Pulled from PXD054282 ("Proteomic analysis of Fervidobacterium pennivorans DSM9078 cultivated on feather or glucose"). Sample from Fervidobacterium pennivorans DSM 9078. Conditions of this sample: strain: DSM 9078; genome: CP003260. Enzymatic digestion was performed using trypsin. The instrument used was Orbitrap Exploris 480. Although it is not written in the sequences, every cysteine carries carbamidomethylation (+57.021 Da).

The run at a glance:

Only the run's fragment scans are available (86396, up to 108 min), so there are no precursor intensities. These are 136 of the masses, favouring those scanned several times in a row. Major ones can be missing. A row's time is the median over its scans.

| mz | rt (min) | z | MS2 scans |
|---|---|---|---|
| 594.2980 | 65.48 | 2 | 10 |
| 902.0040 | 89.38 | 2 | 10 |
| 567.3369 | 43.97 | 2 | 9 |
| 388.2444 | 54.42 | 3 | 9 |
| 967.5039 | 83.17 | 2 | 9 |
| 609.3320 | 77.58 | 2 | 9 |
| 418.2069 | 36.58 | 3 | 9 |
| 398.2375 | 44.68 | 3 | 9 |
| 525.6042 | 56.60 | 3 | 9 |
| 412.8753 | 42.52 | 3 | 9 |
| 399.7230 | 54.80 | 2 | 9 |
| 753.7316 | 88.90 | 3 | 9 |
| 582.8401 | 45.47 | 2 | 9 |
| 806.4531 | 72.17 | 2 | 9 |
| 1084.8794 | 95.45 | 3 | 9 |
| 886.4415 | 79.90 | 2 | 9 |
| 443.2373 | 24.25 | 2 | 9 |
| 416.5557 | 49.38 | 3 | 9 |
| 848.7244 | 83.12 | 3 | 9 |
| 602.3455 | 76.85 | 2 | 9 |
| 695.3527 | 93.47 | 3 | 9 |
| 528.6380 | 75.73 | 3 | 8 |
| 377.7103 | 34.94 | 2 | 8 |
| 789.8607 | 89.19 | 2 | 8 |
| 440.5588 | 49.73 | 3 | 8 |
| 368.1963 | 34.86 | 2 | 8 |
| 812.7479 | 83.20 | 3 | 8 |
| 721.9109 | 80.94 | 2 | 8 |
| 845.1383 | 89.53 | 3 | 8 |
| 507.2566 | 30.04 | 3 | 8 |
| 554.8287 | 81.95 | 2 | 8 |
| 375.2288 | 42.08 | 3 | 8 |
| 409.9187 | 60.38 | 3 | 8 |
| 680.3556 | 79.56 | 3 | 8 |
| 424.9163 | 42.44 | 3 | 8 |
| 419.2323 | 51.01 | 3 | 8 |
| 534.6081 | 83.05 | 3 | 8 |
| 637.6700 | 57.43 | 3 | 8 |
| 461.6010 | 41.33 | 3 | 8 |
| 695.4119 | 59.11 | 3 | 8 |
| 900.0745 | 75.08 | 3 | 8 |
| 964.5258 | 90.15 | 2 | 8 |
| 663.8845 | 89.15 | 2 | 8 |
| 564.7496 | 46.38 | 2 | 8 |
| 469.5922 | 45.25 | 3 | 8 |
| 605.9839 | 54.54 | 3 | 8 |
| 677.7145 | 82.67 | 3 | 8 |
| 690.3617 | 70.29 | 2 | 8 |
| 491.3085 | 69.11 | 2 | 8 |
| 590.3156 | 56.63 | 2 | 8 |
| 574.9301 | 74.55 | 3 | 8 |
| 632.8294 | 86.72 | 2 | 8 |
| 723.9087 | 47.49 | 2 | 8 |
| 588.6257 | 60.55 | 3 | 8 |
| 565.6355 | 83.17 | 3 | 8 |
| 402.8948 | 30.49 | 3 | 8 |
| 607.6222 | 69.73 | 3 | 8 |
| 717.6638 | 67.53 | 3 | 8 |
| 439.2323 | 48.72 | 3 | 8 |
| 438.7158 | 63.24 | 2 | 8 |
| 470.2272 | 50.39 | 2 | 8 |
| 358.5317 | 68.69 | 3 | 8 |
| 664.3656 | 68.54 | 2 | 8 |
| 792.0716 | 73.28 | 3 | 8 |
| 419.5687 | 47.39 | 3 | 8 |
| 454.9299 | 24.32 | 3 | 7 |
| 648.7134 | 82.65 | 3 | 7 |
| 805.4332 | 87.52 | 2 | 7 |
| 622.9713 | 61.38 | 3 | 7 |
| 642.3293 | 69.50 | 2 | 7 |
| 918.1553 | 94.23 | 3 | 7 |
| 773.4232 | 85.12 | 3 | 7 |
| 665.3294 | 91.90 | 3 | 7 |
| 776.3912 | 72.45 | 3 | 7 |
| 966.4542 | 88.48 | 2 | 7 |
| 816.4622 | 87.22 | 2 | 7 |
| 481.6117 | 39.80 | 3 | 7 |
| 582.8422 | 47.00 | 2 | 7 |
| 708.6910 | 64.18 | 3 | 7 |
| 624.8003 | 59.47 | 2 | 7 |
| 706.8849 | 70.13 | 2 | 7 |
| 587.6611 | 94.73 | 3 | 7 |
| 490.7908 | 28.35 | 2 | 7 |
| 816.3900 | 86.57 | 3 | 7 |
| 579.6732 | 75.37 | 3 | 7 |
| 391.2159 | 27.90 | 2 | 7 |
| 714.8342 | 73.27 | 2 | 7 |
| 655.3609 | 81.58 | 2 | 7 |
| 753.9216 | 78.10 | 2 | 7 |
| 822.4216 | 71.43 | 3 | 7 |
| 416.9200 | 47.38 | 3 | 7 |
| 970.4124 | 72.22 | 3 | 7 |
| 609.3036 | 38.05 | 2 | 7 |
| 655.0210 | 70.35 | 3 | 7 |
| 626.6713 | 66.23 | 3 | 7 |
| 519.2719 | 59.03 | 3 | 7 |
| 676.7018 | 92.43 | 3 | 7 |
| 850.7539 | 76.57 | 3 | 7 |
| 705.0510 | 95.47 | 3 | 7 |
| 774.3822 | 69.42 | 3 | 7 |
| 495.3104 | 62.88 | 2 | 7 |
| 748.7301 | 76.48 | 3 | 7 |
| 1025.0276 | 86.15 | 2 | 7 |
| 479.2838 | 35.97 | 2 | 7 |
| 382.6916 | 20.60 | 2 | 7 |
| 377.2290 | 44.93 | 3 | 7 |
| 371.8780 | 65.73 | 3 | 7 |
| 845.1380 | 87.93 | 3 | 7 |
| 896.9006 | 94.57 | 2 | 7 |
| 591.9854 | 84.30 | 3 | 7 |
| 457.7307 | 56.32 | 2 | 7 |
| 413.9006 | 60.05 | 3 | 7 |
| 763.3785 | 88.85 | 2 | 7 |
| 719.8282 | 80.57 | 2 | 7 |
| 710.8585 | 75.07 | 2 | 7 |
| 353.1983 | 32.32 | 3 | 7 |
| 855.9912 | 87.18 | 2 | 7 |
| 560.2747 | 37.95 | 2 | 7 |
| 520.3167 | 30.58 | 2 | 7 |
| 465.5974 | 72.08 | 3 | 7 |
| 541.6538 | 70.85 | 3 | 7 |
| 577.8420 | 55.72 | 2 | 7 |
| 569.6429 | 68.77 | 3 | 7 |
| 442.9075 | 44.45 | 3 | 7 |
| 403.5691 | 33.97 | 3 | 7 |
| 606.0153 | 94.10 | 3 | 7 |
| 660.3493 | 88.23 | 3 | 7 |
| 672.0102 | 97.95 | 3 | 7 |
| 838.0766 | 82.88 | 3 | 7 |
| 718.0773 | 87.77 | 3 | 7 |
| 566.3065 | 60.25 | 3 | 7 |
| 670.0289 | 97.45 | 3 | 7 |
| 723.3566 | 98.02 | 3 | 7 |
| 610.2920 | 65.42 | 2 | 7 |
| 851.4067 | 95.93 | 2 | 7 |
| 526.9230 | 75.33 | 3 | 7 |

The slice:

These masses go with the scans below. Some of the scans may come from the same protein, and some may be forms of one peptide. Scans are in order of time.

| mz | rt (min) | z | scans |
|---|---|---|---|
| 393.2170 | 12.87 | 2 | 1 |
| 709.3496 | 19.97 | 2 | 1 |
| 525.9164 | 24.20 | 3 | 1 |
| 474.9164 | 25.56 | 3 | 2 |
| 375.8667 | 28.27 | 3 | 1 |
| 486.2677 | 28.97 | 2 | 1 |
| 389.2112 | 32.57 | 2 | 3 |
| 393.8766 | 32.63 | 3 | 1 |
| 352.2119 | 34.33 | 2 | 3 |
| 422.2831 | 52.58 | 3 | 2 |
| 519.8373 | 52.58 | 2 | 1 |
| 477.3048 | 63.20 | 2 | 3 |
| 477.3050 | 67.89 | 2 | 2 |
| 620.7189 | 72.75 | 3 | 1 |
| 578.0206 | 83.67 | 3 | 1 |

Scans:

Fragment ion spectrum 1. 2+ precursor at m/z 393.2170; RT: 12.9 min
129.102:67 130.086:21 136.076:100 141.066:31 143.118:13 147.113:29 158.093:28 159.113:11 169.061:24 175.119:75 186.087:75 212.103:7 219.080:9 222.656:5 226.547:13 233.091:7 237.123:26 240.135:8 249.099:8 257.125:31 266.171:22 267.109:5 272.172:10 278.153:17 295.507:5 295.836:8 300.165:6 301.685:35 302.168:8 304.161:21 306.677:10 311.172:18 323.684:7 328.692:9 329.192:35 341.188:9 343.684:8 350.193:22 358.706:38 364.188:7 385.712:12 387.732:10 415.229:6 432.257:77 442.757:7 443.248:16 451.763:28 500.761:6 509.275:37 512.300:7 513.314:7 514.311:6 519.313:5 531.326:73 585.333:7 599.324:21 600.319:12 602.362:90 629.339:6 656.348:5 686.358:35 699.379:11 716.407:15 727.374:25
Peptide call: VSSSHIR
ID confidence: likely
Could also be: none
Source protein: Riboflavin biosynthesis protein (Ferpe_0197, H9UA05), if the peptide is right
Assignments:
129.102 67 unassigned
130.086 21 unassigned
136.076 100 unassigned
141.066 31 unassigned
143.118 13 unassigned
147.113 29 unassigned
158.093 28 y1-NH3
159.113 11 a2
169.061 24 unassigned
175.119 75 y1
186.087 75 unassigned
212.103 7 unassigned
219.080 9 unassigned
222.656 5 unassigned
226.547 13 unassigned
233.091 7 unassigned
237.123 26 unassigned
240.135 8 unassigned
249.099 8 unassigned
257.125 31 unassigned
266.171 22 unassigned
267.109 5 unassigned
272.172 10 unassigned
278.153 17 unassigned
295.507 5 unassigned
295.836 8 unassigned
300.165 6 y5 2+
301.685 35 unassigned
302.168 8 unassigned
304.161 21 unassigned
306.677 10 unassigned
311.172 18 unassigned
323.684 7 unassigned
328.692 9 unassigned
329.192 35 unassigned
341.188 9 unassigned
343.684 8 y6 2+
350.193 22 unassigned
358.706 38 unassigned
364.188 7 unassigned
385.712 12 unassigned
387.732 10 unassigned
415.229 6 unassigned
432.257 77 unassigned
442.757 7 unassigned
443.248 16 unassigned
451.763 28 unassigned
500.761 6 unassigned
509.275 37 unassigned
512.300 7 y4
513.314 7 unassigned
514.311 6 unassigned
519.313 5 unassigned
531.326 73 unassigned
585.333 7 unassigned
599.324 21 y5
600.319 12 unassigned
602.362 90 unassigned
629.339 6 unassigned
656.348 5 unassigned
686.358 35 y6
699.379 11 unassigned
716.407 15 unassigned
727.374 25 unassigned

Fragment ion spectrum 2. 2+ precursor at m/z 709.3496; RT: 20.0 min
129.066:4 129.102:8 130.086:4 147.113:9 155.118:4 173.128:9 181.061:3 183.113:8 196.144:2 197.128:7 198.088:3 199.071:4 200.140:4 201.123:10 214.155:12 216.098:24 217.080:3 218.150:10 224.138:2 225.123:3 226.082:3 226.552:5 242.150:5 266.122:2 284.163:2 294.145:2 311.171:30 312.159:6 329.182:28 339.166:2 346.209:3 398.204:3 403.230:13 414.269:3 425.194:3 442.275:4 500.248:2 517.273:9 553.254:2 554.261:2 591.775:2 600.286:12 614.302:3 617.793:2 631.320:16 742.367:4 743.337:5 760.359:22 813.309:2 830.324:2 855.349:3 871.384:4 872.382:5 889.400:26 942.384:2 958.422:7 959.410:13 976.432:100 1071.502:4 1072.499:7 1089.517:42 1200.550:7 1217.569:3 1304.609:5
Peptide call: LSQLSEENNGQAK
ID confidence: confident
Could also be: none
Source protein: Riboflavin biosynthesis protein (Ferpe_0197, H9UA05)
Assignments:
129.066 4 unassigned
129.102 8 y1-H2O
130.086 4 y1-NH3
147.113 9 y1
155.118 4 unassigned
173.128 9 a2
181.061 3 unassigned
183.113 8 b2-H2O
196.144 2 unassigned
197.128 7 unassigned
198.088 3 SQ-H2O internal
199.071 4 SE-H2O internal
200.140 4 y2-H2O
201.123 10 b2
214.155 12 QL-CO internal
216.098 24 SQ internal
217.080 3 SE internal
218.150 10 y2
224.138 2 unassigned
225.123 3 unassigned
226.082 3 unassigned
226.552 5 unassigned
242.150 5 QL internal
266.122 2 unassigned
284.163 2 unassigned
294.145 2 unassigned
311.171 30 b3-H2O
312.159 6 b3-NH3
329.182 28 b3
339.166 2 unassigned
346.209 3 y3
398.204 3 unassigned
403.230 13 y4
414.269 3 unassigned
425.194 3 unassigned
442.275 4 unassigned
500.248 2 y5-NH3
517.273 9 y5
553.254 2 unassigned
554.261 2 unassigned
591.775 2 unassigned
600.286 12 y11-H2O 2+
614.302 3 unassigned
617.793 2 unassigned
631.320 16 y6
742.367 4 unassigned
743.337 5 y7-NH3
760.359 22 y7
813.309 2 unassigned
830.324 2 unassigned
855.349 3 unassigned
871.384 4 y8-H2O
872.382 5 y8-NH3
889.400 26 y8
942.384 2 unassigned
958.422 7 y9-H2O
959.410 13 y9-NH3
976.432 100 y9
1071.502 4 y10-H2O
1072.499 7 b10
1089.517 42 y10
1200.550 7 b11
1217.569 3 y11
1304.609 5 y12

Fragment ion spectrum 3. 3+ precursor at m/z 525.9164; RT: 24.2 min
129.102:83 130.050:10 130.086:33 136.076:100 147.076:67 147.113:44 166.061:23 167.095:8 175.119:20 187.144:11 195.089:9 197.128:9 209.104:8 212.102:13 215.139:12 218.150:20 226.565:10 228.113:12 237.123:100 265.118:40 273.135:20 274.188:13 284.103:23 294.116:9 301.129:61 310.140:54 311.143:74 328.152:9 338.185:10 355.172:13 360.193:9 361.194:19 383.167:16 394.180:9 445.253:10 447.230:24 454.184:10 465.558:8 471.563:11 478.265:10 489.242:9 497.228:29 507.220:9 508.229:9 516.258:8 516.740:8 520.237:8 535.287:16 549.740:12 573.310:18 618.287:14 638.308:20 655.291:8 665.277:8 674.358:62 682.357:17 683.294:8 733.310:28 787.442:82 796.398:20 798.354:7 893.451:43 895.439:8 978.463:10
Peptide call: unidentified

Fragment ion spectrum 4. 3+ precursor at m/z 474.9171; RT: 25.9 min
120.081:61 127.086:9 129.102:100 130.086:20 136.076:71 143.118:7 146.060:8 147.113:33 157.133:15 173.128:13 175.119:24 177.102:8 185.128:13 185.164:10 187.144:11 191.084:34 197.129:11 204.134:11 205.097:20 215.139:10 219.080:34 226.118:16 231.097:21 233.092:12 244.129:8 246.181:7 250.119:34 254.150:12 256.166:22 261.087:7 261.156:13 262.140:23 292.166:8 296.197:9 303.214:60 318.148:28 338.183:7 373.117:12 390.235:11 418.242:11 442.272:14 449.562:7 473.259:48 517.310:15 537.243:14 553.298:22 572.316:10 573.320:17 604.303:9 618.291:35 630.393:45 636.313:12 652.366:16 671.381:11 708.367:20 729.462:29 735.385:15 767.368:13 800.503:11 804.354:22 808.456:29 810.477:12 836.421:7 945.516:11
Peptide call: NYSIHGVVYKDK
ID confidence: confident
Could also be: none
Source protein: Riboflavin biosynthesis protein (Ferpe_0197, H9UA05)
Assignments:
120.081 61 unassigned
127.086 9 unassigned
129.102 100 y1-H2O
130.086 20 y1-NH3
136.076 71 Imm-Y
143.118 7 unassigned
146.060 8 unassigned
147.113 33 y1
157.133 15 unassigned
173.128 13 unassigned
175.119 24 unassigned
177.102 8 unassigned
185.128 13 unassigned
185.164 10 unassigned
187.144 11 unassigned
191.084 34 unassigned
197.129 11 unassigned
204.134 11 unassigned
205.097 20 unassigned
215.139 10 unassigned
219.080 34 unassigned
226.118 16 unassigned
231.097 21 unassigned
233.092 12 unassigned
244.129 8 y2-H2O
246.181 7 unassigned
250.119 34 a2
254.150 12 unassigned
256.166 22 GVV internal
261.087 7 b2-NH3
261.156 13 unassigned
262.140 23 y2
292.166 8 unassigned
296.197 9 unassigned
303.214 60 unassigned
318.148 28 unassigned
338.183 7 SIH internal
373.117 12 unassigned
390.235 11 y3
418.242 11 unassigned
442.272 14 unassigned
449.562 7 unassigned
473.259 48 y8 2+
517.310 15 unassigned
537.243 14 unassigned
553.298 22 y4
572.316 10 unassigned
573.320 17 y10 2+
604.303 9 unassigned
618.291 35 unassigned
630.393 45 unassigned
636.313 12 unassigned
652.366 16 y5
671.381 11 unassigned
708.367 20 unassigned
729.462 29 unassigned
735.385 15 unassigned
767.368 13 unassigned
800.503 11 unassigned
804.354 22 unassigned
808.456 29 y7
810.477 12 unassigned
836.421 7 unassigned
945.516 11 y8

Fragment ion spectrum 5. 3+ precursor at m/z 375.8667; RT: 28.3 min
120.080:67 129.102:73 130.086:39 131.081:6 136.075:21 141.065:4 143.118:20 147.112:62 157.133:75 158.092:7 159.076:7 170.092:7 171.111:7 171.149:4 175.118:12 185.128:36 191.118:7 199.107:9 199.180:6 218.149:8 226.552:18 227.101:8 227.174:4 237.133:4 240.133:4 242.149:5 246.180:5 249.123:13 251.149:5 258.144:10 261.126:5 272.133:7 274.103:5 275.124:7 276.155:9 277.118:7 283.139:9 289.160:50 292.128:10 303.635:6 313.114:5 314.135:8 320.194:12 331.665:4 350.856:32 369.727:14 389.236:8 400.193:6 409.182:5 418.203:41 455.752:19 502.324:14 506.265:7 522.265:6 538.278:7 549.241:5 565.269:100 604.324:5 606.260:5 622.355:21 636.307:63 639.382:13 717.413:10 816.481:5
Peptide call: GGTGDVHLLEK
ID confidence: confident
Could also be: none
Source protein: Riboflavin biosynthesis protein (Ferpe_0197, H9UA05)
Assignments:
120.080 67 unassigned
129.102 73 y1-H2O
130.086 39 y1-NH3
131.081 6 unassigned
136.075 21 unassigned
141.065 4 unassigned
143.118 20 unassigned
147.112 62 y1
157.133 75 unassigned
158.092 7 unassigned
159.076 7 unassigned
170.092 7 unassigned
171.111 7 unassigned
171.149 4 unassigned
175.118 12 unassigned
185.128 36 unassigned
191.118 7 unassigned
199.107 9 unassigned
199.180 6 unassigned
218.149 8 unassigned
226.552 18 unassigned
227.101 8 unassigned
227.174 4 unassigned
237.133 4 unassigned
240.133 4 unassigned
242.149 5 unassigned
246.180 5 unassigned
249.123 13 unassigned
251.149 5 unassigned
258.144 10 y2-H2O
261.126 5 unassigned
272.133 7 unassigned
274.103 5 TGD internal
275.124 7 unassigned
276.155 9 y2
277.118 7 unassigned
283.139 9 unassigned
289.160 50 unassigned
292.128 10 unassigned
303.635 6 b7-H2O 2+
313.114 5 unassigned
314.135 8 unassigned
320.194 12 y5 2+
331.665 4 unassigned
350.856 32 unassigned
369.727 14 y6 2+
389.236 8 y3
400.193 6 unassigned
409.182 5 GDVH internal
418.203 41 unassigned
455.752 19 y8 2+
502.324 14 y4
506.265 7 unassigned
522.265 6 unassigned
538.278 7 unassigned
549.241 5 unassigned
565.269 100 unassigned
604.324 5 unassigned
606.260 5 b7-H2O
622.355 21 y5-NH3
636.307 63 unassigned
639.382 13 y5
717.413 10 unassigned
816.481 5 unassigned

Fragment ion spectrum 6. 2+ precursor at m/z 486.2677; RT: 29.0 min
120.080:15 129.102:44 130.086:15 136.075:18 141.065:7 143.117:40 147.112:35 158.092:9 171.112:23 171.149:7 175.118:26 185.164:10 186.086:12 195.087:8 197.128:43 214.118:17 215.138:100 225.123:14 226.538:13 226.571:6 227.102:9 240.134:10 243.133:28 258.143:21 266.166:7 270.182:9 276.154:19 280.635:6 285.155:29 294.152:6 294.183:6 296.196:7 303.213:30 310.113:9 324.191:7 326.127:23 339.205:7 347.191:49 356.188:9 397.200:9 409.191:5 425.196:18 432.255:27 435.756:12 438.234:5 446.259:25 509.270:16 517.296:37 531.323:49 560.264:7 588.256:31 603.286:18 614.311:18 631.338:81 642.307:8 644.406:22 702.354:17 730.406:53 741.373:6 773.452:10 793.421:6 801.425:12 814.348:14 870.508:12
Peptide call: GIVVGHDFK
ID confidence: probable
Could also be: none
Source protein: Riboflavin biosynthesis protein (Ferpe_0197, H9UA05)
Assignments:
120.080 15 Imm-F
129.102 44 y1-H2O
130.086 15 y1-NH3
136.075 18 unassigned
141.065 7 unassigned
143.117 40 a2
147.112 35 y1
158.092 9 unassigned
171.112 23 b2
171.149 7 unassigned
175.118 26 unassigned
185.164 10 unassigned
186.086 12 unassigned
195.087 8 unassigned
197.128 43 unassigned
214.118 17 unassigned
215.138 100 unassigned
225.123 14 unassigned
226.538 13 unassigned
226.571 6 unassigned
227.102 9 unassigned
240.134 10 unassigned
243.133 28 unassigned
258.143 21 unassigned
266.166 7 unassigned
270.182 9 b3
276.154 19 unassigned
280.635 6 unassigned
285.155 29 unassigned
294.152 6 unassigned
294.183 6 y2
296.196 7 unassigned
303.213 30 unassigned
310.113 9 unassigned
324.191 7 unassigned
326.127 23 unassigned
339.205 7 unassigned
347.191 49 unassigned
356.188 9 unassigned
397.200 9 unassigned
409.191 5 unassigned
425.196 18 unassigned
432.255 27 unassigned
435.756 12 unassigned
438.234 5 unassigned
446.259 25 unassigned
509.270 16 unassigned
517.296 37 unassigned
531.323 49 unassigned
560.264 7 unassigned
588.256 31 unassigned
603.286 18 y5
614.311 18 unassigned
631.338 81 unassigned
642.307 8 unassigned
644.406 22 unassigned
702.354 17 y6
730.406 53 unassigned
741.373 6 unassigned
773.452 10 unassigned
793.421 6 unassigned
801.425 12 y7
814.348 14 unassigned
870.508 12 unassigned
Likely interfering peptide: MGHVYPEIVEKR, 3+, precursor 486.59. Ions: y1 175.118, y2 303.213, b3 326.127, b4 425.196, y3 432.255, y4 531.323, b5 588.256, y5 644.406, y6 773.452, b7 814.348, y7 870.508

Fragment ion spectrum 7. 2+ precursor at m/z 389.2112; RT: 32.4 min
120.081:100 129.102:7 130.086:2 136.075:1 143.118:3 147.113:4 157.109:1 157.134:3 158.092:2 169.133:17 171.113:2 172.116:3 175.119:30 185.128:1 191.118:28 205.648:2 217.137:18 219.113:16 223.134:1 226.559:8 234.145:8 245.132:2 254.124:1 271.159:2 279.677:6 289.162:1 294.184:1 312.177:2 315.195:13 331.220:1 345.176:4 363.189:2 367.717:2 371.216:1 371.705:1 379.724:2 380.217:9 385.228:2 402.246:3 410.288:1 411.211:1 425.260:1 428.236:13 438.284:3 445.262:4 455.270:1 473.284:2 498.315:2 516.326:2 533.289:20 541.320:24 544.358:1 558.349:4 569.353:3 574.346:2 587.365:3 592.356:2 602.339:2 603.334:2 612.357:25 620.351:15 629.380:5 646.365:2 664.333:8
Peptide call: LMGIESK
ID confidence: probable
Could also be: none
Source protein: Methionine--tRNA ligase (metG, H9UC66)
Assignments:
120.081 100 unassigned
129.102 7 y1-H2O
130.086 2 y1-NH3
136.075 1 unassigned
143.118 3 unassigned
147.113 4 y1
157.109 1 unassigned
157.134 3 unassigned
158.092 2 unassigned
169.133 17 unassigned
171.113 2 unassigned
172.116 3 unassigned
175.119 30 unassigned
185.128 1 unassigned
191.118 28 unassigned
205.648 2 unassigned
217.137 18 a2
219.113 16 unassigned
223.134 1 unassigned
226.559 8 unassigned
234.145 8 y2
245.132 2 b2
254.124 1 unassigned
271.159 2 unassigned
279.677 6 unassigned
289.162 1 unassigned
294.184 1 unassigned
312.177 2 unassigned
315.195 13 unassigned
331.220 1 unassigned
345.176 4 y3-H2O
363.189 2 y3
367.717 2 unassigned
371.216 1 unassigned
371.705 1 unassigned
379.724 2 unassigned
380.217 9 unassigned
385.228 2 unassigned
402.246 3 unassigned
410.288 1 unassigned
411.211 1 unassigned
425.260 1 unassigned
428.236 13 unassigned
438.284 3 unassigned
445.262 4 unassigned
455.270 1 unassigned
473.284 2 unassigned
498.315 2 unassigned
516.326 2 unassigned
533.289 20 y5
541.320 24 unassigned
544.358 1 unassigned
558.349 4 unassigned
569.353 3 unassigned
574.346 2 unassigned
587.365 3 unassigned
592.356 2 unassigned
602.339 2 unassigned
603.334 2 unassigned
612.357 25 unassigned
620.351 15 unassigned
629.380 5 unassigned
646.365 2 unassigned
664.333 8 y6

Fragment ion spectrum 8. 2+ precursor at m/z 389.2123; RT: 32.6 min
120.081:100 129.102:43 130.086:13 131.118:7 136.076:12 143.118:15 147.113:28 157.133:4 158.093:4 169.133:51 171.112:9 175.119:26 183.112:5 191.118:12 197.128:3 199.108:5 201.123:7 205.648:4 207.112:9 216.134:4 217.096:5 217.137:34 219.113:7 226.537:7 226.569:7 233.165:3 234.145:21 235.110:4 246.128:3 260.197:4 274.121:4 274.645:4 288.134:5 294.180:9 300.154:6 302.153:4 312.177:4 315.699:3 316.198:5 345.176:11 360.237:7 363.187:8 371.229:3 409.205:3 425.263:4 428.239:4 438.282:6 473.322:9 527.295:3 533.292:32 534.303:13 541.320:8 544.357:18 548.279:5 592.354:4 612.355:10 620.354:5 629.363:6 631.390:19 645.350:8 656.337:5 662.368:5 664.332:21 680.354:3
The same precursor as scan 7 and at about the same time. The peaks in common include that scan's y1, y2, y3, y5 and y6.
Peptide call: LMGIESK
ID confidence: confident
Could also be: none
Source protein: Methionine--tRNA ligase (metG, H9UC66)
Assignments:
120.081 100 unassigned
129.102 43 y1-H2O
130.086 13 y1-NH3
131.118 7 unassigned
136.076 12 unassigned
143.118 15 unassigned
147.113 28 y1
157.133 4 unassigned
158.093 4 unassigned
169.133 51 unassigned
171.112 9 unassigned
175.119 26 unassigned
183.112 5 unassigned
191.118 12 unassigned
197.128 3 unassigned
199.108 5 unassigned
201.123 7 unassigned
205.648 4 unassigned
207.112 9 unassigned
216.134 4 y2-H2O
217.096 5 unassigned
217.137 34 a2
219.113 7 unassigned
226.537 7 unassigned
226.569 7 unassigned
233.165 3 unassigned
234.145 21 y2
235.110 4 unassigned
246.128 3 unassigned
260.197 4 unassigned
274.121 4 unassigned
274.645 4 unassigned
288.134 5 unassigned
294.180 9 unassigned
300.154 6 GIE internal
302.153 4 b3
312.177 4 unassigned
315.699 3 unassigned
316.198 5 unassigned
345.176 11 y3-H2O
360.237 7 unassigned
363.187 8 y3
371.229 3 unassigned
409.205 3 unassigned
425.263 4 unassigned
428.239 4 unassigned
438.282 6 unassigned
473.322 9 unassigned
527.295 3 unassigned
533.292 32 y5
534.303 13 unassigned
541.320 8 unassigned
544.357 18 unassigned
548.279 5 unassigned
592.354 4 unassigned
612.355 10 unassigned
620.354 5 unassigned
629.363 6 unassigned
631.390 19 unassigned
645.350 8 unassigned
656.337 5 unassigned
662.368 5 unassigned
664.332 21 y6
680.354 3 unassigned

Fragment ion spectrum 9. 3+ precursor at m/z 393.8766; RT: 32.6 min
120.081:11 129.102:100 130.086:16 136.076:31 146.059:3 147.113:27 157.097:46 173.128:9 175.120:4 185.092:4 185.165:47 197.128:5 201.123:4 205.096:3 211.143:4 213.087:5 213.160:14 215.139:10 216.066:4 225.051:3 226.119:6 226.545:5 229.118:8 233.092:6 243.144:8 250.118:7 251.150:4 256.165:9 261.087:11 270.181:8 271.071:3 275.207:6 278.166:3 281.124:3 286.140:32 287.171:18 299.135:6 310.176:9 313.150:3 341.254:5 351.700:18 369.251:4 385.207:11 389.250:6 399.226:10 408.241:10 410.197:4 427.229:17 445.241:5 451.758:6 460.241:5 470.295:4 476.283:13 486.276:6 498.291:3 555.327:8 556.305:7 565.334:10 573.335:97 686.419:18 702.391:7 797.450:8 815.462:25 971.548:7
Against scan 4, this peptide measures about 243.12 Da lighter. Recurring here: that scan's y1. Moved by the same mass, divided by the ion's charge: scan 4's y4 to 310.176 (y2 here), y7 to 565.334 (y5 here), y8 to 702.391 (y6 here), y8 2+ to 351.700 (y6 2+ here), y10 2+ to 451.758 (y8 2+ here).
Peptide call: NYSIHGVVYK
ID confidence: confident
Could also be: none
Source protein: Riboflavin biosynthesis protein (Ferpe_0197, H9UA05)
Assignments:
120.081 11 unassigned
129.102 100 y1-H2O
130.086 16 y1-NH3
136.076 31 Imm-Y
146.059 3 unassigned
147.113 27 y1
157.097 46 unassigned
173.128 9 unassigned
175.120 4 unassigned
185.092 4 unassigned
185.165 47 unassigned
197.128 5 unassigned
201.123 4 unassigned
205.096 3 unassigned
211.143 4 unassigned
213.087 5 unassigned
213.160 14 unassigned
215.139 10 unassigned
216.066 4 unassigned
225.051 3 unassigned
226.119 6 unassigned
226.545 5 unassigned
229.118 8 unassigned
233.092 6 unassigned
243.144 8 unassigned
250.118 7 a2
251.150 4 unassigned
256.165 9 GVV internal
261.087 11 b2-NH3
270.181 8 unassigned
271.071 3 unassigned
275.207 6 unassigned
278.166 3 unassigned
281.124 3 unassigned
286.140 32 unassigned
287.171 18 unassigned
299.135 6 unassigned
310.176 9 y2
313.150 3 unassigned
341.254 5 unassigned
351.700 18 y6 2+
369.251 4 unassigned
385.207 11 unassigned
389.250 6 unassigned
399.226 10 unassigned
408.241 10 y7 2+
410.197 4 unassigned
427.229 17 unassigned
445.241 5 unassigned
451.758 6 y8 2+
460.241 5 unassigned
470.295 4 unassigned
476.283 13 unassigned
486.276 6 unassigned
498.291 3 unassigned
555.327 8 unassigned
556.305 7 unassigned
565.334 10 y5
573.335 97 unassigned
686.419 18 unassigned
702.391 7 y6
797.450 8 unassigned
815.462 25 unassigned
971.548 7 unassigned

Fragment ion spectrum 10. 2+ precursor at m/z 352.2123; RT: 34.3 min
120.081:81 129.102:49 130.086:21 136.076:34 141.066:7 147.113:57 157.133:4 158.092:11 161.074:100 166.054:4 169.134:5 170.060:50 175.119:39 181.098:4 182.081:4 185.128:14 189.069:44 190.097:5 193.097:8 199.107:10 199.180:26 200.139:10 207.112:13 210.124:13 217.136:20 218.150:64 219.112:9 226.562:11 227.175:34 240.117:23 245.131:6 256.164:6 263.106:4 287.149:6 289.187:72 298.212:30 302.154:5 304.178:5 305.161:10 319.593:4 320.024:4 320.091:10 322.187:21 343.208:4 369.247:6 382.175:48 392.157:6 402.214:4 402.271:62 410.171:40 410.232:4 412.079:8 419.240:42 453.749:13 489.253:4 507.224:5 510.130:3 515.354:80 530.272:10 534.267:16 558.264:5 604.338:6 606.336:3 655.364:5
Peptide call: GMLLAAK
ID confidence: confident
Could also be: none
Source protein: Methionine--tRNA ligase (metG, H9UC66)
Assignments:
120.081 81 unassigned
129.102 49 y1-H2O
130.086 21 y1-NH3
136.076 34 unassigned
141.066 7 unassigned
147.113 57 y1
157.133 4 unassigned
158.092 11 unassigned
161.074 100 a2
166.054 4 unassigned
169.134 5 unassigned
170.060 50 unassigned
175.119 39 unassigned
181.098 4 unassigned
182.081 4 unassigned
185.128 14 unassigned
189.069 44 b2
190.097 5 unassigned
193.097 8 unassigned
199.107 10 unassigned
199.180 26 unassigned
200.139 10 y2-H2O
207.112 13 unassigned
210.124 13 unassigned
217.136 20 unassigned
218.150 64 y2
219.112 9 unassigned
226.562 11 unassigned
227.175 34 unassigned
240.117 23 unassigned
245.131 6 unassigned
256.164 6 LAA internal
263.106 4 unassigned
287.149 6 unassigned
289.187 72 y3
298.212 30 LLA internal
302.154 5 b3
304.178 5 unassigned
305.161 10 unassigned
319.593 4 unassigned
320.024 4 unassigned
320.091 10 unassigned
322.187 21 unassigned
343.208 4 prec-H2O 2+
369.247 6 LLAA internal
382.175 48 unassigned
392.157 6 unassigned
402.214 4 unassigned
402.271 62 y4
410.171 40 unassigned
410.232 4 unassigned
412.079 8 unassigned
419.240 42 unassigned
453.749 13 unassigned
489.253 4 unassigned
507.224 5 unassigned
510.130 3 unassigned
515.354 80 y5
530.272 10 unassigned
534.267 16 unassigned
558.264 5 unassigned
604.338 6 unassigned
606.336 3 unassigned
655.364 5 unassigned

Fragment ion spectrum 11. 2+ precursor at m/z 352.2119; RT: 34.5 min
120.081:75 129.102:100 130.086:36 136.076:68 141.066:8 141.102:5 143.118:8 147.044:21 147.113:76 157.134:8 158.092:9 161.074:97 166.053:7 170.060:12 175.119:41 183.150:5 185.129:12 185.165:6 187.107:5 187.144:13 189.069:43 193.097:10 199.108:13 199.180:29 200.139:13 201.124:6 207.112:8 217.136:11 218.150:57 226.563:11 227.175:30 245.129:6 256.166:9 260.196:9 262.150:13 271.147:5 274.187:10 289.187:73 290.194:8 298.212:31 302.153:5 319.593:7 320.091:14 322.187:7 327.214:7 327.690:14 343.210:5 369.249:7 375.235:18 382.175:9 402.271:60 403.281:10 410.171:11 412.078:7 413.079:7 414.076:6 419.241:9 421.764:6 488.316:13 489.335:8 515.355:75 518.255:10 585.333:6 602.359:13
The same precursor as scan 10 and at about the same time. Shared peaks include scan 10's b2, b3, y1, y2, y3, y4 and y5.
Peptide call: GMLLAAK
ID confidence: probable
Could also be: none
Source protein: Methionine--tRNA ligase (metG, H9UC66)
Assignments:
120.081 75 unassigned
129.102 100 y1-H2O
130.086 36 y1-NH3
136.076 68 unassigned
141.066 8 unassigned
141.102 5 unassigned
143.118 8 unassigned
147.044 21 unassigned
147.113 76 y1
157.134 8 unassigned
158.092 9 unassigned
161.074 97 a2
166.053 7 unassigned
170.060 12 unassigned
175.119 41 unassigned
183.150 5 unassigned
185.129 12 unassigned
185.165 6 unassigned
187.107 5 unassigned
187.144 13 unassigned
189.069 43 b2
193.097 10 unassigned
199.108 13 unassigned
199.180 29 unassigned
200.139 13 y2-H2O
201.124 6 y2-NH3
207.112 8 unassigned
217.136 11 unassigned
218.150 57 y2
226.563 11 unassigned
227.175 30 unassigned
245.129 6 unassigned
256.166 9 LAA internal
260.196 9 unassigned
262.150 13 unassigned
271.147 5 unassigned
274.187 10 unassigned
289.187 73 y3
290.194 8 unassigned
298.212 31 LLA internal
302.153 5 b3
319.593 7 unassigned
320.091 14 unassigned
322.187 7 unassigned
327.214 7 unassigned
327.690 14 unassigned
343.210 5 prec-H2O 2+
369.249 7 LLAA internal
375.235 18 unassigned
382.175 9 unassigned
402.271 60 y4
403.281 10 unassigned
410.171 11 unassigned
412.078 7 unassigned
413.079 7 unassigned
414.076 6 unassigned
419.241 9 unassigned
421.764 6 unassigned
488.316 13 unassigned
489.335 8 unassigned
515.355 75 y5
518.255 10 unassigned
585.333 6 unassigned
602.359 13 unassigned

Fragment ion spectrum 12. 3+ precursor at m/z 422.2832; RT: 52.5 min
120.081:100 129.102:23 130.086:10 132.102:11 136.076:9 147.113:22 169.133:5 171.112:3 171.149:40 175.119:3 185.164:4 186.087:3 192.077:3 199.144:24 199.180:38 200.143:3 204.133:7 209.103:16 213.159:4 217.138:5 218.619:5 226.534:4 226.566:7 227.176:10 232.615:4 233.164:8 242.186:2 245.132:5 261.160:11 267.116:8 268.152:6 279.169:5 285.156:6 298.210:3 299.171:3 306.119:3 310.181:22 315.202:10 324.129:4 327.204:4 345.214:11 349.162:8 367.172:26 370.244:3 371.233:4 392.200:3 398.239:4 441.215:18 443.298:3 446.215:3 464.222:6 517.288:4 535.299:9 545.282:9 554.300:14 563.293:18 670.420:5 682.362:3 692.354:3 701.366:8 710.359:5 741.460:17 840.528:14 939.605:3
Peptide call: LIVVVANLKPAK
ID confidence: confident
Could also be: none
Source protein: Methionine--tRNA ligase (metG, H9UC66)
Assignments:
120.081 100 unassigned
129.102 23 y1-H2O
130.086 10 y1-NH3
132.102 11 unassigned
136.076 9 unassigned
147.113 22 y1
169.133 5 unassigned
171.112 3 unassigned
171.149 40 unassigned
175.119 3 unassigned
185.164 4 unassigned
186.087 3 unassigned
192.077 3 unassigned
199.144 24 unassigned
199.180 38 a2
200.143 3 unassigned
204.133 7 unassigned
209.103 16 unassigned
213.159 4 unassigned
217.138 5 unassigned
218.619 5 unassigned
226.534 4 unassigned
226.566 7 unassigned
227.176 10 b2
232.615 4 unassigned
233.164 8 unassigned
242.186 2 unassigned
245.132 5 unassigned
261.160 11 unassigned
267.116 8 unassigned
268.152 6 unassigned
279.169 5 unassigned
285.156 6 VAN internal
298.210 3 VVV internal
299.171 3 ANL internal
306.119 3 unassigned
310.181 22 unassigned
315.202 10 y3
324.129 4 unassigned
327.204 4 y6-NH3 2+
345.214 11 unassigned
349.162 8 unassigned
367.172 26 unassigned
370.244 3 unassigned
371.233 4 y7 2+
392.200 3 unassigned
398.239 4 VANL internal
441.215 18 unassigned
443.298 3 y4
446.215 3 unassigned
464.222 6 unassigned
517.288 4 unassigned
535.299 9 unassigned
545.282 9 unassigned
554.300 14 unassigned
563.293 18 unassigned
670.420 5 y6
682.362 3 unassigned
692.354 3 unassigned
701.366 8 unassigned
710.359 5 unassigned
741.460 17 y7
840.528 14 y8
939.605 3 y9
Likely interfering peptide: AHTGPVFLMYK, 3+, precursor 421.89. Ions: b2 209.103, b4 367.172, y3 441.215, b5 464.222, y4 554.300, b6 563.293, y5 701.366, b7 710.359

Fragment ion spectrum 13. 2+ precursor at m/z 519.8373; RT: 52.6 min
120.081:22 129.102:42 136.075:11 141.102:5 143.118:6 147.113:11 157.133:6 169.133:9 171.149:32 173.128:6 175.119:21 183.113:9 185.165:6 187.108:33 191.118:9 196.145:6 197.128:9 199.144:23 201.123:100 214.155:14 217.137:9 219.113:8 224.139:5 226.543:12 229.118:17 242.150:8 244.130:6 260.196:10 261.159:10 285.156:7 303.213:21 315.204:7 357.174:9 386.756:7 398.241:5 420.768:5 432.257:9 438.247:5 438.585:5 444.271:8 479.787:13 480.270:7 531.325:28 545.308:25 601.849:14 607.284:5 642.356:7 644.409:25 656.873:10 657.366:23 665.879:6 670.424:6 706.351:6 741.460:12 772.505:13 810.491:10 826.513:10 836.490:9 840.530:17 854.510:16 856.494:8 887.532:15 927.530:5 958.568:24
Against scan 12, this peptide measures about 226.17 Da lighter. The peaks in common include that scan's y1, y3, y6, y7 and y8.
Peptide call: VVVANLKPAK
ID confidence: confident
Could also be: none
Source protein: Methionine--tRNA ligase (metG, H9UC66)
Assignments:
120.081 22 unassigned
129.102 42 y1-H2O
136.075 11 unassigned
141.102 5 unassigned
143.118 6 unassigned
147.113 11 y1
157.133 6 unassigned
169.133 9 unassigned
171.149 32 a2
173.128 6 unassigned
175.119 21 unassigned
183.113 9 unassigned
185.165 6 unassigned
187.108 33 unassigned
191.118 9 unassigned
196.145 6 unassigned
197.128 9 unassigned
199.144 23 b2
201.123 100 y2-NH3
214.155 14 unassigned
217.137 9 unassigned
219.113 8 unassigned
224.139 5 unassigned
226.543 12 unassigned
229.118 17 unassigned
242.150 8 unassigned
244.130 6 unassigned
260.196 10 unassigned
261.159 10 unassigned
285.156 7 VAN internal
303.213 21 unassigned
315.204 7 y3
357.174 9 unassigned
386.756 7 unassigned
398.241 5 VANL internal
420.768 5 y8 2+
432.257 9 unassigned
438.247 5 unassigned
438.585 5 unassigned
444.271 8 unassigned
479.787 13 unassigned
480.270 7 unassigned
531.325 28 unassigned
545.308 25 unassigned
601.849 14 unassigned
607.284 5 unassigned
642.356 7 unassigned
644.409 25 unassigned
656.873 10 unassigned
657.366 23 unassigned
665.879 6 unassigned
670.424 6 y6
706.351 6 unassigned
741.460 12 y7
772.505 13 unassigned
810.491 10 unassigned
826.513 10 unassigned
836.490 9 unassigned
840.530 17 y8
854.510 16 unassigned
856.494 8 unassigned
887.532 15 unassigned
927.530 5 unassigned
958.568 24 unassigned

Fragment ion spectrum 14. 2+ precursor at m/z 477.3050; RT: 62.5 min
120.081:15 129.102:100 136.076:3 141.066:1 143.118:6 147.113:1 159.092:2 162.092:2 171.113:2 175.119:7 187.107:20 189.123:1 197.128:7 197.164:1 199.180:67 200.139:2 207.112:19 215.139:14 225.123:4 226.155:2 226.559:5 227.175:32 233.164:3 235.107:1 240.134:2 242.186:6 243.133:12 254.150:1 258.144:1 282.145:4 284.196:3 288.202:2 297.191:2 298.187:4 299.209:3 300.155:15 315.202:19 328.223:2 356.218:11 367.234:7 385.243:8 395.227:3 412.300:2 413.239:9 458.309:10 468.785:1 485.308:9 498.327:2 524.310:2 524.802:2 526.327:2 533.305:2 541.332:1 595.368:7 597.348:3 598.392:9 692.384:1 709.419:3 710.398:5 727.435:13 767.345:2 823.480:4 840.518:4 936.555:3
Peptide call: ILELPQIK
ID confidence: confident
Could also be: none
Source protein: Riboflavin biosynthesis protein (Ferpe_0197, H9UA05)
Assignments:
120.081 15 unassigned
129.102 100 y1-H2O
136.076 3 unassigned
141.066 1 unassigned
143.118 6 unassigned
147.113 1 y1
159.092 2 unassigned
162.092 2 unassigned
171.113 2 unassigned
175.119 7 unassigned
187.107 20 unassigned
189.123 1 unassigned
197.128 7 unassigned
197.164 1 unassigned
199.180 67 a2
200.139 2 unassigned
207.112 19 unassigned
215.139 14 unassigned
225.123 4 unassigned
226.155 2 unassigned
226.559 5 unassigned
227.175 32 b2
233.164 3 unassigned
235.107 1 unassigned
240.134 2 unassigned
242.186 6 y2-H2O
243.133 12 unassigned
254.150 1 unassigned
258.144 1 unassigned
282.145 4 unassigned
284.196 3 unassigned
288.202 2 unassigned
297.191 2 unassigned
298.187 4 unassigned
299.209 3 unassigned
300.155 15 unassigned
315.202 19 unassigned
328.223 2 a3
356.218 11 b3
367.234 7 unassigned
385.243 8 unassigned
395.227 3 unassigned
412.300 2 unassigned
413.239 9 unassigned
458.309 10 unassigned
468.785 1 unassigned
485.308 9 y4
498.327 2 unassigned
524.310 2 unassigned
524.802 2 unassigned
526.327 2 unassigned
533.305 2 unassigned
541.332 1 unassigned
595.368 7 unassigned
597.348 3 unassigned
598.392 9 y5
692.384 1 unassigned
709.419 3 y6-H2O
710.398 5 unassigned
727.435 13 y6
767.345 2 unassigned
823.480 4 unassigned
840.518 4 y7
936.555 3 unassigned
Likely interfering peptide: SFKELLDHGILR, 3+, precursor 476.60. Ions: y1 175.119, b2 235.107, y2 288.202, y4 458.309, y5 595.368, y6 710.398, y7 823.480, y8 936.555

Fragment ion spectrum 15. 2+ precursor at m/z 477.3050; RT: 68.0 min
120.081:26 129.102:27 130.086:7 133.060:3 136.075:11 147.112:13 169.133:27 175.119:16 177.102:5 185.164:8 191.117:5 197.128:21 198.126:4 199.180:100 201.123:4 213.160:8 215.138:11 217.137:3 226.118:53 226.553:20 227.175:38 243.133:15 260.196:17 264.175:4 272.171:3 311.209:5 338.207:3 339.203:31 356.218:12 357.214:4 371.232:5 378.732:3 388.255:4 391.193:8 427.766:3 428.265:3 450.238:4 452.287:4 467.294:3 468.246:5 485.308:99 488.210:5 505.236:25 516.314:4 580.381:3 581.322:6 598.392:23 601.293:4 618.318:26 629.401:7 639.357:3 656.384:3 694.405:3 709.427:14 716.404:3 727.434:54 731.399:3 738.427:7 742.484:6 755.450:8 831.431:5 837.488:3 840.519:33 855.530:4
Same precursor as scan 14, but 6 min later. Shared peaks include that scan's b2, b3, y1, y4, y5, y6 and y7.
Peptide call: ILELPQIK
ID confidence: confident
Could also be: none
Source protein: Riboflavin biosynthesis protein (Ferpe_0197, H9UA05)
Assignments:
120.081 26 unassigned
129.102 27 y1-H2O
130.086 7 y1-NH3
133.060 3 unassigned
136.075 11 unassigned
147.112 13 y1
169.133 27 unassigned
175.119 16 unassigned
177.102 5 unassigned
185.164 8 unassigned
191.117 5 unassigned
197.128 21 unassigned
198.126 4 unassigned
199.180 100 a2
201.123 4 unassigned
213.160 8 unassigned
215.138 11 LE-CO internal
217.137 3 unassigned
226.118 53 PQ internal
226.553 20 unassigned
227.175 38 b2
243.133 15 LE internal
260.196 17 y2
264.175 4 unassigned
272.171 3 unassigned
311.209 5 unassigned
338.207 3 b3-H2O
339.203 31 LPQ internal
356.218 12 b3
357.214 4 unassigned
371.232 5 y3-NH3
378.732 3 unassigned
388.255 4 y3
391.193 8 unassigned
427.766 3 unassigned
428.265 3 unassigned
450.238 4 unassigned
452.287 4 LPQI internal
467.294 3 y4-H2O
468.246 5 ELPQ internal
485.308 99 y4
488.210 5 unassigned
505.236 25 unassigned
516.314 4 unassigned
580.381 3 unassigned
581.322 6 unassigned
598.392 23 y5
601.293 4 unassigned
618.318 26 unassigned
629.401 7 unassigned
639.357 3 unassigned
656.384 3 unassigned
694.405 3 b6
709.427 14 y6-H2O
716.404 3 unassigned
727.434 54 y6
731.399 3 unassigned
738.427 7 unassigned
742.484 6 unassigned
755.450 8 unassigned
831.431 5 unassigned
837.488 3 unassigned
840.519 33 y7
855.530 4 unassigned

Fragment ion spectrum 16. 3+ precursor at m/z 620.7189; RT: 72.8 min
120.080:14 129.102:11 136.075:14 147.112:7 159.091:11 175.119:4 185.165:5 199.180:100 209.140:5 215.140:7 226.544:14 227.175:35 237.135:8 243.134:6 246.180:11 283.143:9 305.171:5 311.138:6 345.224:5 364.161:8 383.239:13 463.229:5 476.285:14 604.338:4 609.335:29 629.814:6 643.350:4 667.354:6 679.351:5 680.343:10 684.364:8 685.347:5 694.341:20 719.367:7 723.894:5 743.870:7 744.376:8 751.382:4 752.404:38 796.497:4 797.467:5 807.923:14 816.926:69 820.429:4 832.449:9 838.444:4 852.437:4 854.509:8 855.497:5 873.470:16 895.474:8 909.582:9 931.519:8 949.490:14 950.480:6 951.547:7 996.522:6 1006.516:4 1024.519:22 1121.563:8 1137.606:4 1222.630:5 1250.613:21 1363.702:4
Peptide call: KGIRLEVIPPVVVDGIR
ID confidence: probable
Could also be: none
Source protein: Riboflavin biosynthesis protein (Ferpe_0197, H9UA05)
Assignments:
120.080 14 unassigned
129.102 11 unassigned
136.075 14 unassigned
147.112 7 unassigned
159.091 11 unassigned
175.119 4 y1
185.165 5 unassigned
199.180 100 unassigned
209.140 5 unassigned
215.140 7 unassigned
226.544 14 unassigned
227.175 35 unassigned
237.135 8 unassigned
243.134 6 unassigned
246.180 11 unassigned
283.143 9 unassigned
305.171 5 unassigned
311.138 6 unassigned
345.224 5 y3
364.161 8 unassigned
383.239 13 unassigned
463.229 5 unassigned
476.285 14 y9 2+
604.338 4 unassigned
609.335 29 unassigned
629.814 6 unassigned
643.350 4 unassigned
667.354 6 unassigned
679.351 5 unassigned
680.343 10 unassigned
684.364 8 unassigned
685.347 5 unassigned
694.341 20 unassigned
719.367 7 unassigned
723.894 5 unassigned
743.870 7 unassigned
744.376 8 unassigned
751.382 4 unassigned
752.404 38 unassigned
796.497 4 b7
797.467 5 unassigned
807.923 14 unassigned
816.926 69 unassigned
820.429 4 unassigned
832.449 9 unassigned
838.444 4 unassigned
852.437 4 unassigned
854.509 8 y8
855.497 5 unassigned
873.470 16 unassigned
895.474 8 unassigned
909.582 9 b8
931.519 8 unassigned
949.490 14 unassigned
950.480 6 unassigned
951.547 7 y9
996.522 6 unassigned
1006.516 4 unassigned
1024.519 22 unassigned
1121.563 8 unassigned
1137.606 4 unassigned
1222.630 5 unassigned
1250.613 21 unassigned
1363.702 4 unassigned
Likely interfering peptide: LLEGLDRLPGWPEHVK, 3+, precursor 620.34. Ions: y1 147.112, b2 227.175, y2 246.180, y3 383.239, y5 609.335, y7 852.437, y8 949.490

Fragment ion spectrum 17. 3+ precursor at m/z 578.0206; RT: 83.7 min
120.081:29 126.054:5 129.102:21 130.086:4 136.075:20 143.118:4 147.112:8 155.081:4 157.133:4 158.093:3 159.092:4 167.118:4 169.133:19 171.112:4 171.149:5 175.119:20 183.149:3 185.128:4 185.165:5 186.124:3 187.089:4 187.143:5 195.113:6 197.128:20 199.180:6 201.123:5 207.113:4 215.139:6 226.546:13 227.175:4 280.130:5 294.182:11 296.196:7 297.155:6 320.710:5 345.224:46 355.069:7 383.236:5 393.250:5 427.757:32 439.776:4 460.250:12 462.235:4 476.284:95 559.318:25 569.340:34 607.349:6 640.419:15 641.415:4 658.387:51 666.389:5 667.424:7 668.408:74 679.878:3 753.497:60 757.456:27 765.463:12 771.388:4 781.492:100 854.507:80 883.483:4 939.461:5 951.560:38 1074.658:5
Compared with scan 16, the neutral mass is about 128.09 Da lighter. Shared peaks include that scan's y1, y3, y8, y9 and y9 2+. Shifted by that mass: scan 16's b7 to 668.408 (b6 here), b8 to 781.492 (b7 here).
Peptide call: GIRLEVIPPVVVDGIR
ID confidence: confident
Could also be: none
Source protein: Riboflavin biosynthesis protein (Ferpe_0197, H9UA05)
Assignments:
120.081 29 unassigned
126.054 5 unassigned
129.102 21 unassigned
130.086 4 unassigned
136.075 20 unassigned
143.118 4 a2
147.112 8 unassigned
155.081 4 unassigned
157.133 4 unassigned
158.093 3 y1-NH3
159.092 4 unassigned
167.118 4 PP-CO internal
169.133 19 PV-CO internal
171.112 4 b2
171.149 5 unassigned
175.119 20 y1
183.149 3 unassigned
185.128 4 unassigned
185.165 5 unassigned
186.124 3 unassigned
187.089 4 unassigned
187.143 5 unassigned
195.113 6 PP internal
197.128 20 PV internal
199.180 6 unassigned
201.123 5 unassigned
207.113 4 unassigned
215.139 6 unassigned
226.546 13 unassigned
227.175 4 unassigned
280.130 5 unassigned
294.182 11 PPV internal
296.196 7 PVV internal
297.155 6 unassigned
320.710 5 unassigned
345.224 46 y3
355.069 7 unassigned
383.236 5 unassigned
393.250 5 PPVV internal
427.757 32 y8 2+
439.776 4 b8 2+
460.250 12 y4
462.235 4 unassigned
476.284 95 y9 2+
559.318 25 y5
569.340 34 b5
607.349 6 unassigned
640.419 15 unassigned
641.415 4 unassigned
658.387 51 y6
666.389 5 unassigned
667.424 7 unassigned
668.408 74 b6
679.878 3 unassigned
753.497 60 a7
757.456 27 y7
765.463 12 unassigned
771.388 4 unassigned
781.492 100 b7
854.507 80 y8
883.483 4 unassigned
939.461 5 unassigned
951.560 38 y9
1074.658 5 b10

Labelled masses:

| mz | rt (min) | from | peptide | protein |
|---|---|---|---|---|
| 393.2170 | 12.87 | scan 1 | VSSSHIR (uncertain) | Riboflavin biosynthesis protein (H9UA05), if the peptide is right |
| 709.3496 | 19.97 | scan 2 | LSQLSEENNGQAK | Riboflavin biosynthesis protein (H9UA05) |
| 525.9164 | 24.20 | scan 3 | not assigned | - |
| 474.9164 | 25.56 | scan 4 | NYSIHGVVYKDK | Riboflavin biosynthesis protein (H9UA05) |
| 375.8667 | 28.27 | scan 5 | GGTGDVHLLEK | Riboflavin biosynthesis protein (H9UA05) |
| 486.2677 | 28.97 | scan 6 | GIVVGHDFK | Riboflavin biosynthesis protein (H9UA05) |
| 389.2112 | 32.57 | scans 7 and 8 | LMGIESK | metG |
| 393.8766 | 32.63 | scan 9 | NYSIHGVVYK | Riboflavin biosynthesis protein (H9UA05) |
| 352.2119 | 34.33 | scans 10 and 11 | GMLLAAK | metG |
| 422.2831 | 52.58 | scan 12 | LIVVVANLKPAK | metG |
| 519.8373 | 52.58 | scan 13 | VVVANLKPAK | metG |
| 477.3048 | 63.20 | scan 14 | ILELPQIK | Riboflavin biosynthesis protein (H9UA05) |
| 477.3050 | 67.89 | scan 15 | ILELPQIK | Riboflavin biosynthesis protein (H9UA05) |
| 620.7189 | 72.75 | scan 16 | KGIRLEVIPPVVVDGIR | Riboflavin biosynthesis protein (H9UA05) |
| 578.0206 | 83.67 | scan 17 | GIRLEVIPPVVVDGIR | Riboflavin biosynthesis protein (H9UA05) |

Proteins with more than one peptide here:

- Scans 2, 4, 5, 6, 9, 14, 15, 16 and 17: 8 peptides of Riboflavin biosynthesis protein (Ferpe_0197, H9UA05). These scans cover residues 37-49, 86-93, 110-118, 122-132, 137-153 and 178-189 of its 312 residues. Scan 1 may belong here too.
- Scans 7, 8, 10, 11, 12 and 13: 4 peptides of Methionine--tRNA ligase (metG, H9UC66). These scans cover residues 607-632 of its 653 residues.